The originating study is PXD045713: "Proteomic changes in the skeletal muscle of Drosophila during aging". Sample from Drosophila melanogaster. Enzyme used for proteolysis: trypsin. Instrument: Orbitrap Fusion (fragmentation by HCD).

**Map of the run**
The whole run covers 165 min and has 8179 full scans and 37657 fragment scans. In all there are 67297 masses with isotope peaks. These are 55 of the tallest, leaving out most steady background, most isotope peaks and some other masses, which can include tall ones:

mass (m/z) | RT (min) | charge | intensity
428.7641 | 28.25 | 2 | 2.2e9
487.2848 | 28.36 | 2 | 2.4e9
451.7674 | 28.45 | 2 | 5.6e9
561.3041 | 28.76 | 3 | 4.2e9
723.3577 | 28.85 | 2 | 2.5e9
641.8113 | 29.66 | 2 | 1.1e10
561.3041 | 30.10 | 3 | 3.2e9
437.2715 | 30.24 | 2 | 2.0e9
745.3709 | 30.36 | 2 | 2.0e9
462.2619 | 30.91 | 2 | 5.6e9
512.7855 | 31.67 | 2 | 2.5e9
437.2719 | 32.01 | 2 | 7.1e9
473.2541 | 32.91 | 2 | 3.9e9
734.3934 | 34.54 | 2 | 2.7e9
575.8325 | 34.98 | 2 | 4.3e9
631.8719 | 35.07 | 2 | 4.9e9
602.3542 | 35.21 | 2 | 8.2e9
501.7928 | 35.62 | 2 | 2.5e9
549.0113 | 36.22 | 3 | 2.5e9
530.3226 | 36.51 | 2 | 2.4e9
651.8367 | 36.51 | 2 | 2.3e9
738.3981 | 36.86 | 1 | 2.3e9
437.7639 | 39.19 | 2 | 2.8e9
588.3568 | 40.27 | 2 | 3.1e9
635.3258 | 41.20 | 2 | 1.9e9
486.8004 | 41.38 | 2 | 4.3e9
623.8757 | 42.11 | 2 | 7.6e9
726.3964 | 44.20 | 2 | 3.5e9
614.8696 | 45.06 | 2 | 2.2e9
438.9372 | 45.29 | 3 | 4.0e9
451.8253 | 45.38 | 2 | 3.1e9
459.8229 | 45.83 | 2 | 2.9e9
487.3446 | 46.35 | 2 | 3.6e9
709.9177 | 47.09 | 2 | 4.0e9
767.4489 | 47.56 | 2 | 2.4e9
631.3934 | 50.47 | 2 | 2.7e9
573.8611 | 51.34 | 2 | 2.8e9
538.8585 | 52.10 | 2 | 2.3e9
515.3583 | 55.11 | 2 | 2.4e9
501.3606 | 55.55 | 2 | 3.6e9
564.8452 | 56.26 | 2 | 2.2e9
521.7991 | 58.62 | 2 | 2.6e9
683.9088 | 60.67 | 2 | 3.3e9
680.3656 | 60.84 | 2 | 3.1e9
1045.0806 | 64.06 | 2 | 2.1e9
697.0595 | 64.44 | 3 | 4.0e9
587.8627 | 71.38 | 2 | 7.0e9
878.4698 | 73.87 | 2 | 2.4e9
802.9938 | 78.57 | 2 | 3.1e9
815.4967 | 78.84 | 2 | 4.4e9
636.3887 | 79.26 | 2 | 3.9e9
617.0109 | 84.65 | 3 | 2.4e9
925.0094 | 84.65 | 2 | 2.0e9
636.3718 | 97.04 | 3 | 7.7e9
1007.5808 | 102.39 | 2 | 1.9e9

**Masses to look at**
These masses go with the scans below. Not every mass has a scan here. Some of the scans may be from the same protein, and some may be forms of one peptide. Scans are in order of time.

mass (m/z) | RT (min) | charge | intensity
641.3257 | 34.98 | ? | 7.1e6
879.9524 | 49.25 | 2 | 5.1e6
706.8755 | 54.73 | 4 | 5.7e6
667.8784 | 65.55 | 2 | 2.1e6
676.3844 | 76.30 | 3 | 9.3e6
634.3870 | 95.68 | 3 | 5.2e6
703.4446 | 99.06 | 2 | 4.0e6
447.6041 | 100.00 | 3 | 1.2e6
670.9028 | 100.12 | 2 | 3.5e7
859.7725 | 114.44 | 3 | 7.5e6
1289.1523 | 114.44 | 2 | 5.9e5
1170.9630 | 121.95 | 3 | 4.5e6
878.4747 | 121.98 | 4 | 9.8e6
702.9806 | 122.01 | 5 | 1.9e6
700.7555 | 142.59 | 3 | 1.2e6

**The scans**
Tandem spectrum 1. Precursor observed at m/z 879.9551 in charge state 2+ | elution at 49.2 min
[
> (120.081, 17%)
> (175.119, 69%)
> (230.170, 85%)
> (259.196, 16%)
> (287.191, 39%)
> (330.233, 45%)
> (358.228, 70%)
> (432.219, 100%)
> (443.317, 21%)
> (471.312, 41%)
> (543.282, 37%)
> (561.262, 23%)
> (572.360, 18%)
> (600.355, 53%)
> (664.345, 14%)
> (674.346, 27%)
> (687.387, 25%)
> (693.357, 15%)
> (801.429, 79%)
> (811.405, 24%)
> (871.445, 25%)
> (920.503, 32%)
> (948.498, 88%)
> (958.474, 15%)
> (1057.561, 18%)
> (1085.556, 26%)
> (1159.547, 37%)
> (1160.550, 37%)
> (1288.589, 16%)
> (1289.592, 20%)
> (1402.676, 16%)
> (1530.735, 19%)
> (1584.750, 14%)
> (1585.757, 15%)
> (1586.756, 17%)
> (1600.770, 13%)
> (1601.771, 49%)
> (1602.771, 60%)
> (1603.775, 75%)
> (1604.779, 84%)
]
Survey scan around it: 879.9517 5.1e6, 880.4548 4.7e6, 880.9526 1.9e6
Assignment: (tmt)-GALESNFHLEGAER [very strong, 99%]
Protein: Adipocyte plasma membrane-associated protein Hemomucin (Hmu, Q9VB46)
Explained peaks: 120.081 is Imm-F, 175.119 is y1, 230.170 is tag ion, 259.196 is a1, 287.191 is b1, 330.233 is a2, 358.228 is b2, 432.219 is y4, 443.317 is a3, 471.312 is b3, 543.282 is b8^2, 561.262 is y5, 572.360 is a4, 600.355 is b4, 664.345 is b10^2, 674.346 is y6, 687.387 is b5, 801.429 is b6, 811.405 is y7, 871.445 is precursor-17^2, 920.503 is a7, 948.498 is b7, 958.474 is y8, 1057.561 is a8, 1085.556 is b8, 1159.547 is y10, 1160.550 is y10 M+1, 1288.589 is y11, 1289.592 is y11 M+1

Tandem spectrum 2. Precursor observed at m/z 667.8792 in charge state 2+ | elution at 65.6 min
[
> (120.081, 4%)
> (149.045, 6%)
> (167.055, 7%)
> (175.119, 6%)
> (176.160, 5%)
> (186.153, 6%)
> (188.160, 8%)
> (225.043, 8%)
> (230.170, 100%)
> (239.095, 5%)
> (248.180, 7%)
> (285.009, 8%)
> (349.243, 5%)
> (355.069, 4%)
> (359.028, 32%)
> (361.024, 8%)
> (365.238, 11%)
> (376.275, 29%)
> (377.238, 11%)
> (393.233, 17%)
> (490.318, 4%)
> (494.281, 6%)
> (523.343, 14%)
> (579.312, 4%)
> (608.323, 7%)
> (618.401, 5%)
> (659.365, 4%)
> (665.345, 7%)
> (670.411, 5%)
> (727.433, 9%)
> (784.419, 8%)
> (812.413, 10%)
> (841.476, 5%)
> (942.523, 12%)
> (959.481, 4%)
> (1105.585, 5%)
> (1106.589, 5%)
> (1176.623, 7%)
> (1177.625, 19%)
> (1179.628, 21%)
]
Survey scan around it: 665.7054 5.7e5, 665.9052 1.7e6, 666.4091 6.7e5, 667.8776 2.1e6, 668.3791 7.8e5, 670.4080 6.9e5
Assignment: (tmt)-YTNGFFK(tmt) [very strong, 99%]
Protein: GH11066p (Dmel\CG10560, Q9VBS3)
Explained peaks: 120.081 is Imm-F, 230.170 is tag ion, 365.238 is a1, 376.275 is y1, 393.233 is b1, 494.281 is b2, 523.343 is y2, 608.323 is b3, 659.365 is precursor-17^2, 665.345 is b4, 670.411 is y3, 727.433 is y4, 784.419 is a5, 812.413 is b5, 841.476 is y5, 942.523 is y6, 959.481 is b6

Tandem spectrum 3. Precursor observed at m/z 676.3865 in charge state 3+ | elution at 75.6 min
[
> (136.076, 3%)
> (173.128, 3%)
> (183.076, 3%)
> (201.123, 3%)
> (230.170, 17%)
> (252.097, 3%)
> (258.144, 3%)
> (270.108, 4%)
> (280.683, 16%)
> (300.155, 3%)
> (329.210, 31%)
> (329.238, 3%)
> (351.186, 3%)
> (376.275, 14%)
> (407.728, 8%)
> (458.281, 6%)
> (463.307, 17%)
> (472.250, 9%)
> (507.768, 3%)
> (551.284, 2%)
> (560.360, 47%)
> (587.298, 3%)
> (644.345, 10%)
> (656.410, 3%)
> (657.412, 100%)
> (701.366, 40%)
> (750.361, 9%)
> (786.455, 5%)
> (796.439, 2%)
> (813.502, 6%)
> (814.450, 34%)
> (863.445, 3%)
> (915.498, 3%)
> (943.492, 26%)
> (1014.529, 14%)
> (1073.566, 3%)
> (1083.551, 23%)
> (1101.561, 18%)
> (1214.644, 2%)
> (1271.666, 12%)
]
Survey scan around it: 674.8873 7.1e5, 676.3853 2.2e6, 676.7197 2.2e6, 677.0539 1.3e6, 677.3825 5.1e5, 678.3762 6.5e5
Assignment: (tmt)-VEGEGLEASIGVPPSK(tmt) [very strong, 99%]
Protein: Adipocyte plasma membrane-associated protein Hemomucin (Hmu, Q9VB46)
Explained peaks: 173.128 is internal-SI-28, 201.123 is internal-SI, 230.170 is tag ion, 258.144 is internal-SIG, 280.683 is y3^2, 300.155 is internal-EGL, 329.210 is y4^2, 329.238 is b1, 376.275 is y1, 458.281 is b2, 463.307 is y2, 560.360 is y3, 644.345 is b4, 657.412 is y4, 701.366 is b5, 786.455 is a6, 796.439 is b6-18, 813.502 is y6, 814.450 is b6, 915.498 is a7, 943.492 is b7, 1014.529 is b8, 1073.566 is a9, 1083.551 is b9-18, 1101.561 is b9, 1214.644 is b10, 1271.666 is b11

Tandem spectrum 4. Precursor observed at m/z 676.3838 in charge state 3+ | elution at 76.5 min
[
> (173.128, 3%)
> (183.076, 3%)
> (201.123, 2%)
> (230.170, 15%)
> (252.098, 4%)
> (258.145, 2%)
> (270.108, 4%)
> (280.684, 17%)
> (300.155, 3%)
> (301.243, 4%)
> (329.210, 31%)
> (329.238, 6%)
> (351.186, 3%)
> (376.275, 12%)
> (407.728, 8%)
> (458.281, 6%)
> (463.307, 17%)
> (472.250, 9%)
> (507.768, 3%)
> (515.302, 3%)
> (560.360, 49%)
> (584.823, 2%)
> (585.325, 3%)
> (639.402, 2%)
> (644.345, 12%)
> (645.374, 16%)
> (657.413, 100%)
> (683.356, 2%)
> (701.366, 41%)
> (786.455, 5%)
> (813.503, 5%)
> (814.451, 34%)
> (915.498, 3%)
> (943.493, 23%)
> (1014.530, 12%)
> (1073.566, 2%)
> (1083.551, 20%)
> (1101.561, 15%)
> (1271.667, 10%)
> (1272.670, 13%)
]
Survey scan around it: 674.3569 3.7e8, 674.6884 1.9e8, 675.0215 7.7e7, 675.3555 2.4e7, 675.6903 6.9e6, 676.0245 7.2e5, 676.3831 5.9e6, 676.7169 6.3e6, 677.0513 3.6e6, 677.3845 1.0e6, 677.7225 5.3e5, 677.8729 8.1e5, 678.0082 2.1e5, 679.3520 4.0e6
The same precursor as scan 3. The peaks in common include scan 3's b11, y1, y2, y3, y3^2, y4, y4^2 and y6.
Assignment: (tmt)-VEGEGLEASIGVPPSK(tmt) [very strong, 99%]
Protein: Adipocyte plasma membrane-associated protein Hemomucin (Hmu, Q9VB46)
Explained peaks: 173.128 is internal-SI-28, 201.123 is internal-SI, 230.170 is tag ion, 258.145 is internal-SIG, 280.684 is y3^2, 300.155 is internal-EGL, 301.243 is a1, 329.210 is y4^2, 329.238 is b1, 376.275 is y1, 458.281 is b2, 463.307 is y2, 515.302 is b3, 560.360 is y3, 639.402 is y4-18, 644.345 is b4, 657.413 is y4, 683.356 is b5-18, 701.366 is b5, 786.455 is a6, 813.503 is y6, 814.451 is b6, 915.498 is a7, 943.493 is b7, 1014.530 is b8, 1073.566 is a9, 1083.551 is b9-18, 1101.561 is b9, 1271.667 is b11, 1272.670 is b11 M+1

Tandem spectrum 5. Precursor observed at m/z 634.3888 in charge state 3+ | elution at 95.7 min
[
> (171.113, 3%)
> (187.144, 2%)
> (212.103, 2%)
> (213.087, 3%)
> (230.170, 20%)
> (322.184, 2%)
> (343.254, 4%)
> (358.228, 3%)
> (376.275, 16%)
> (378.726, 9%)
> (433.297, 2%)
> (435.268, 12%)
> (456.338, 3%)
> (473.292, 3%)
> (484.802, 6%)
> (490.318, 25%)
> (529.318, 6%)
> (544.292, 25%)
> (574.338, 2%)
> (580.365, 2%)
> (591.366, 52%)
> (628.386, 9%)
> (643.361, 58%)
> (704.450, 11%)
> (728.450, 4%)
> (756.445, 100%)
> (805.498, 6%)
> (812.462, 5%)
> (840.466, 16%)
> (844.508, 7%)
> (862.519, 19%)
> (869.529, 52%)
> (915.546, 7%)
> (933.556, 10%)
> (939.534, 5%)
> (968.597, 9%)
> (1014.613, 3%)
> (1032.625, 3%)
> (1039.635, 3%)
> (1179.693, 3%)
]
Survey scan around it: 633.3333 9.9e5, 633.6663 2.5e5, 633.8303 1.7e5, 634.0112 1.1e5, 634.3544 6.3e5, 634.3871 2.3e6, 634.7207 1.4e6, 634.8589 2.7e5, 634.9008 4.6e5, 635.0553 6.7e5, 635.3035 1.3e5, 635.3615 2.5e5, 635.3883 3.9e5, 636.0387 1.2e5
Assignment: (tmt)-QADVIIVAGTLTNK(tmt) [weak, 50%] or (tmt)-QADVLIVAGTLTNK(tmt) [weak, 50%]
Mass alone cannot separate the I and L versions.
Protein: Probable NADH dehydrogenase [ubiquinone] iron-sulfur protein 7, mitochondrial (ND-20, Q9VXK7)
Explained peaks (first sequence): 171.113 is internal-VA, 230.170 is tag ion, 358.228 is b1, 376.275 is y1, 473.292 is y2-17, 490.318 is y2, 544.292 is b3, 574.338 is y3-17, 591.366 is y3, 628.386 is precursor-18^3, 643.361 is b4, 704.450 is y4, 728.450 is a5, 756.445 is b5, 805.498 is y5, 844.508 is y6-18, 862.519 is y6, 869.529 is b6, 915.546 is y7-18, 933.556 is y7, 968.597 is b7, 1014.613 is y8-18, 1032.625 is y8, 1039.635 is b8, 1179.693 is b10-18

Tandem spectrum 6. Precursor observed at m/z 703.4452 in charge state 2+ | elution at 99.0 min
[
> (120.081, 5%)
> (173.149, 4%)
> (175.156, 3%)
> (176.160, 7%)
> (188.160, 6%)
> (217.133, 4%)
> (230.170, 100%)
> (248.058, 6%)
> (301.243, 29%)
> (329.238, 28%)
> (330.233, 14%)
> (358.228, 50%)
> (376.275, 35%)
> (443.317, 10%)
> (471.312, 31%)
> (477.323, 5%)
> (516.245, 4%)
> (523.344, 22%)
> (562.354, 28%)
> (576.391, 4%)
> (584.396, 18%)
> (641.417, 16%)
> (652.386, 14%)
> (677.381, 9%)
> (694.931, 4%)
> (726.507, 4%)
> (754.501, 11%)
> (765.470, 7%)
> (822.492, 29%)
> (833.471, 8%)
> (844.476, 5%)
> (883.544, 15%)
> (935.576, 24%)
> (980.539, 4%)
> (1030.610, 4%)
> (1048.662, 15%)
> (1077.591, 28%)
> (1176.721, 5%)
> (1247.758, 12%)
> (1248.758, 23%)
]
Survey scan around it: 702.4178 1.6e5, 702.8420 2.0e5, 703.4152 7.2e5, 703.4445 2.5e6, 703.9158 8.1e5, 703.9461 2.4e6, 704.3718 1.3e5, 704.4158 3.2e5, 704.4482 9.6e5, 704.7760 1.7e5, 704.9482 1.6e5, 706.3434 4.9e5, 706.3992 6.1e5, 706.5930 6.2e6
Assignment: (tmt)-QILGLEFK(tmt) [very strong, 99%]
Protein: BcDNA.GH08385 (BcDNA.GH08385, Q9Y124)
Explained peaks: 120.081 is Imm-F, 230.170 is tag ion, 330.233 is a1, 358.228 is b1, 376.275 is y1, 443.317 is a2, 471.312 is b2, 523.344 is y2, 584.396 is b3, 641.417 is b4, 652.386 is y3, 694.931 is precursor-17^2, 726.507 is a5, 754.501 is b5, 765.470 is y4, 822.492 is y5, 883.544 is b6, 935.576 is y6, 1030.610 is b7, 1048.662 is y7
Looks chimeric with: (tmt)-VPFGVDWK(tmt) (2+, m/z 703.42): 562.354 is y2, 677.381 is y3, 833.471 is y5, 844.476 is b6, 980.539 is y6, 1077.591 is y7

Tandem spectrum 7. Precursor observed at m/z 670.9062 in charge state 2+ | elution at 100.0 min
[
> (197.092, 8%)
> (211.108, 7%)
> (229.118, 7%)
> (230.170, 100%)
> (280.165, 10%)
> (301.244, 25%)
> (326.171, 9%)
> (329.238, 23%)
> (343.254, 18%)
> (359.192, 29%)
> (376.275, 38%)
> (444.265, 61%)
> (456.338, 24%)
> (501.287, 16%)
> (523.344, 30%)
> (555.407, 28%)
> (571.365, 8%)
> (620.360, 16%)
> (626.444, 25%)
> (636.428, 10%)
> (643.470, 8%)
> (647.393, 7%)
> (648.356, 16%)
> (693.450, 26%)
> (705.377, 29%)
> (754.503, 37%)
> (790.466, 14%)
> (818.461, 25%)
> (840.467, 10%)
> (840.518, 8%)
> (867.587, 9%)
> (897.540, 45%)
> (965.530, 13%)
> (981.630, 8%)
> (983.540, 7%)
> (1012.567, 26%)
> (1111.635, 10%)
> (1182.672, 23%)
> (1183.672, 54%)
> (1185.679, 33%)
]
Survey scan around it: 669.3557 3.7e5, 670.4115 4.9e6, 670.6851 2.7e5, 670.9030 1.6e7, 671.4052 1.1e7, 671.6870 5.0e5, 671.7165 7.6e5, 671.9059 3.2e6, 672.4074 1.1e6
Assignment: (tmt)-VDGFGLFK(tmt) [strong, 90%]
Protein: Nuclear protein localization protein 4 homolog (Npl4, Q9VBP9)
Explained peaks: 230.170 is tag ion, 301.244 is a1, 329.238 is b1, 376.275 is y1, 444.265 is b2, 501.287 is b3, 523.344 is y2, 620.360 is a4, 636.428 is y3, 648.356 is b4, 693.450 is y4, 705.377 is b5, 790.466 is a6, 818.461 is b6, 840.518 is y5, 897.540 is y6, 965.530 is b7, 1012.567 is y7

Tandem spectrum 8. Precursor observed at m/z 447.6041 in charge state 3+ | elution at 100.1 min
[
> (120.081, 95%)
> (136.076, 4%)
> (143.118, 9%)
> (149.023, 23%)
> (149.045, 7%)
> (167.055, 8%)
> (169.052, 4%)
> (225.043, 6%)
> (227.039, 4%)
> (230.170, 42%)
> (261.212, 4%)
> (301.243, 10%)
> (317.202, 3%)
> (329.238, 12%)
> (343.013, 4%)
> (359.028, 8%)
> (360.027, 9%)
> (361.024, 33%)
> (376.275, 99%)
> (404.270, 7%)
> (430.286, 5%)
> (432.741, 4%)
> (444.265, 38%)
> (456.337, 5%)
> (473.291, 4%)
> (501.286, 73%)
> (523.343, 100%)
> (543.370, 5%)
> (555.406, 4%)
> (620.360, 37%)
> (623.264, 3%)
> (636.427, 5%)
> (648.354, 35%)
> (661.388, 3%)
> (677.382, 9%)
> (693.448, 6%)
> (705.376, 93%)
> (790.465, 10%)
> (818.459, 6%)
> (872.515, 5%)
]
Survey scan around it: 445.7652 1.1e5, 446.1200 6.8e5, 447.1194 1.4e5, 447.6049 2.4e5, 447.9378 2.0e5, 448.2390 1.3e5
The same neutral mass as scan 7, at another charge and at about the same time. The peaks in common include that scan's b3, b4, b5, b6, y1, y2, y3 and y4.
Assignment: (tmt)-VDGFGLFK(tmt) [very strong, 99%]
Protein: Nuclear protein localization protein 4 homolog (Npl4, Q9VBP9)
Explained peaks: 120.081 is Imm-F, 230.170 is tag ion, 301.243 is a1, 329.238 is b1, 376.275 is y1, 444.265 is b2, 473.291 is a3, 501.286 is b3, 523.343 is y2, 620.360 is a4, 636.427 is y3, 648.354 is b4, 677.382 is a5, 693.448 is y4, 705.376 is b5, 790.465 is a6, 818.459 is b6

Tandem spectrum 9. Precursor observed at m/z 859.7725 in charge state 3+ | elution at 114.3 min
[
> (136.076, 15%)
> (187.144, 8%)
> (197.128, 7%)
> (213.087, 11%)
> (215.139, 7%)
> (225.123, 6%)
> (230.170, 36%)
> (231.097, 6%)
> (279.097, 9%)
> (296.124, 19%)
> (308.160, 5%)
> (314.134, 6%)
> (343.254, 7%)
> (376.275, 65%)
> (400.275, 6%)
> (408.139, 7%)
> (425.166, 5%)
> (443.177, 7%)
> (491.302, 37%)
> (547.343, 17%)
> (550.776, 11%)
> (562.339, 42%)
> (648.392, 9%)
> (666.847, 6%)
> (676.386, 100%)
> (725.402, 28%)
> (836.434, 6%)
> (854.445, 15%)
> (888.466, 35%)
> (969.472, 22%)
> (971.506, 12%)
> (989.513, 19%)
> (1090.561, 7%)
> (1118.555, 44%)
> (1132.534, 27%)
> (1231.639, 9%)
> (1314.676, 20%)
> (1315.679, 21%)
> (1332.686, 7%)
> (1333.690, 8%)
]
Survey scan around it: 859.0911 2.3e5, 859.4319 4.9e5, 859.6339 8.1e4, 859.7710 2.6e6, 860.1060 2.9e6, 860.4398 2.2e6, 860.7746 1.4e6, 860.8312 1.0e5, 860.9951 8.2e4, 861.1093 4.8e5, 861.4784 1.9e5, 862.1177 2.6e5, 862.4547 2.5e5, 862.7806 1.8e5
Assignment: (tmt)-LGFEPDTELTIYDEYADK(tmt) [very strong, 99%]
Protein: Ubiquitin carboxyl-terminal hydrolase 7 (Usp7, Q9VYQ8)
Explained peaks: 136.076 is Imm-Y, 187.144 is internal-LT-28, 197.128 is internal-LT-18, 213.087 is internal-PD, 215.139 is internal-LT, 230.170 is tag ion, 231.097 is internal-TE, 279.097 is internal-YD, 296.124 is internal-PDT-18, 314.134 is internal-PDT, 343.254 is b1, 376.275 is y1, 400.275 is b2, 408.139 is internal-YDE, 443.177 is internal-EPDT, 491.302 is y2, 547.343 is b3, 562.339 is y3, 648.392 is a4, 676.386 is b4, 725.402 is y4, 836.434 is y5-18, 854.445 is y5, 888.466 is b6, 969.472 is y6, 971.506 is b7-18, 989.513 is b7, 1090.561 is a8, 1118.555 is b8, 1132.534 is y7, 1231.639 is b9, 1314.676 is b10-18, 1315.679 is b10-18 M+1, 1332.686 is b10, 1333.690 is b10 M+1

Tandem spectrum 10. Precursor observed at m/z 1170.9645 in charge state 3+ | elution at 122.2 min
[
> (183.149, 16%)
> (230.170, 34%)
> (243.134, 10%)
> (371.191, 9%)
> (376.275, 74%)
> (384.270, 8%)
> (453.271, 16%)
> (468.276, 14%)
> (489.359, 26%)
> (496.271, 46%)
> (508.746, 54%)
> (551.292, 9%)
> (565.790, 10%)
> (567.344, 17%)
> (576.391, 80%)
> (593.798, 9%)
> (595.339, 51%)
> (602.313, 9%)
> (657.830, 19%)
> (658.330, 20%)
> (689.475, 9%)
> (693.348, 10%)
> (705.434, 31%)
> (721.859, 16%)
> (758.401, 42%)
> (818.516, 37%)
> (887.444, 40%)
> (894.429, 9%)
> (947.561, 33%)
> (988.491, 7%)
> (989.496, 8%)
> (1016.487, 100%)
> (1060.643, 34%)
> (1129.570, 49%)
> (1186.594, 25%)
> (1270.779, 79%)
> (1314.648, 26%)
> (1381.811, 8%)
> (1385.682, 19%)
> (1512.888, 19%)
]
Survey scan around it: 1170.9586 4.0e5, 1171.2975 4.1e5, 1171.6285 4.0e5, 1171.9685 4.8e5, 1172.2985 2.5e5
Assignment: (tmt)-EHVYEEIGQAGSQELVNQPILELESLK(tmt) [very strong, 99%]
Protein: Uncharacterized protein, isoform H (CG17926, M9NFP8)
Explained peaks: 230.170 is tag ion, 243.134 is internal-EI, 371.191 is internal-QEL, 376.275 is y1, 453.271 is internal-PILE, 468.276 is a2, 489.359 is y2, 496.271 is b2, 508.746 is b6^2, 567.344 is a3, 576.391 is y3, 593.798 is b8^2, 595.339 is b3, 657.830 is b9^2, 658.330 is b9^2 M+1, 693.348 is b10^2, 705.434 is y4, 721.859 is b11^2, 758.401 is b4, 818.516 is y5, 887.444 is b5, 947.561 is y6, 988.491 is a6, 989.496 is a6 M+1, 1016.487 is b6, 1060.643 is y7, 1129.570 is b7, 1186.594 is b8, 1270.779 is y9, 1314.648 is b9, 1381.811 is y10-17, 1385.682 is b10, 1512.888 is y11

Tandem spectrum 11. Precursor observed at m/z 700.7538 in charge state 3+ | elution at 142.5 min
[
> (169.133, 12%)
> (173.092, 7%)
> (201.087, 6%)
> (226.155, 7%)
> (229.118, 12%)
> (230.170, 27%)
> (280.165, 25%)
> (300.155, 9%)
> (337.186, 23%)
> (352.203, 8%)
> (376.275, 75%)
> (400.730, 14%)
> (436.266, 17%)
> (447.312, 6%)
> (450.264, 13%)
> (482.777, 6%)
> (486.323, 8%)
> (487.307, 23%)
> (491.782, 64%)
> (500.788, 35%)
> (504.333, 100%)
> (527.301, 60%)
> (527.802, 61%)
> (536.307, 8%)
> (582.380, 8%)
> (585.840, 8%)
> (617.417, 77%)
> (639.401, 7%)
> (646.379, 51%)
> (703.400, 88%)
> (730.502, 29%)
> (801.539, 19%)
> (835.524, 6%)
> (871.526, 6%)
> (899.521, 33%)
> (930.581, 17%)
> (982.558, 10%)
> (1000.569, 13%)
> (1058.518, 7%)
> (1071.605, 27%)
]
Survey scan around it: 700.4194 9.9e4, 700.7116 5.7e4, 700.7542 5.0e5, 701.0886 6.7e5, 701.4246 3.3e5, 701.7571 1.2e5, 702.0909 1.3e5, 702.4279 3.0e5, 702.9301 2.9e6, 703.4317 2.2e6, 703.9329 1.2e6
Assignment: (tmt)-VM(ox)GLGPVTAVEALLQK(tmt) [very strong, 99%]
Protein: FI23938p1 (CG9149-RA, T1W0I3)
Explained peaks: 173.092 is internal-TA, 201.087 is internal-EA, 229.118 is internal-VE, 230.170 is tag ion, 300.155 is internal-AVE, 376.275 is y1, 486.323 is y2-18, 487.307 is y2-17, 504.333 is y2, 582.380 is b4-64, 617.417 is y3, 639.401 is b5-64, 646.379 is b4, 703.400 is b5, 730.502 is y4, 801.539 is y5, 835.524 is b7-64, 871.526 is a7, 899.521 is b7, 930.581 is y6, 982.558 is b8-18, 1000.569 is b8, 1071.605 is b9

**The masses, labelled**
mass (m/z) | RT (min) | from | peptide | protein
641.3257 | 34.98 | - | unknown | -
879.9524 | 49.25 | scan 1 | (tmt)-GALESNFHLEGAER | Hmu
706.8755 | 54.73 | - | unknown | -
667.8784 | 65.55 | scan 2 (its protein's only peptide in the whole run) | (tmt)-YTNGFFK(tmt) | GH11066p (Q9VBS3) (rests on one peptide)
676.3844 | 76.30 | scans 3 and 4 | (tmt)-VEGEGLEASIGVPPSK(tmt) | Hmu
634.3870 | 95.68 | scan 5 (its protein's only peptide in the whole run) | (tmt)-QADVIIVAGTLTNK(tmt) (I or L uncertain) | ND-20 (rests on one peptide)
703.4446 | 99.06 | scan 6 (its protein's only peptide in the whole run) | (tmt)-QILGLEFK(tmt) | BcDNA.GH08385 (Q9Y124) (rests on one peptide)
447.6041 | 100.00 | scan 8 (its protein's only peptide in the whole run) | (tmt)-VDGFGLFK(tmt) | Npl4 (rests on one peptide)
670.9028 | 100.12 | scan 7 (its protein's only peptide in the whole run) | (tmt)-VDGFGLFK(tmt) | Npl4 (rests on one peptide)
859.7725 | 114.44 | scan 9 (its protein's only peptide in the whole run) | (tmt)-LGFEPDTELTIYDEYADK(tmt) | Usp7 (rests on one peptide)
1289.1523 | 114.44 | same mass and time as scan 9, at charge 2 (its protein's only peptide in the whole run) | (tmt)-LGFEPDTELTIYDEYADK(tmt) | Usp7 (rests on one peptide)
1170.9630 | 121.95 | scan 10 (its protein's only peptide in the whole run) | (tmt)-EHVYEEIGQAGSQELVNQPILELESLK(tmt) | Uncharacterized protein, isoform H (M9NFP8) (rests on one peptide)
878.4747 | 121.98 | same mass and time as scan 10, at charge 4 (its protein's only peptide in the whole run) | (tmt)-EHVYEEIGQAGSQELVNQPILELESLK(tmt) | Uncharacterized protein, isoform H (M9NFP8) (rests on one peptide)
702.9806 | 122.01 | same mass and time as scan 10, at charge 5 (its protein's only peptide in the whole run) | (tmt)-EHVYEEIGQAGSQELVNQPILELESLK(tmt) | Uncharacterized protein, isoform H (M9NFP8) (rests on one peptide)
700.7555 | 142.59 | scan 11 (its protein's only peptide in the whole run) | (tmt)-VM(ox)GLGPVTAVEALLQK(tmt) | FI23938p1 (T1W0I3) (rests on one peptide)

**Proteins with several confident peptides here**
- Scans 1, 3 and 4: 2 peptides of Adipocyte plasma membrane-associated protein Hemomucin (Hmu, Q9VB46). These scans cover residues 48-61 and 423-438 of its 579 residues.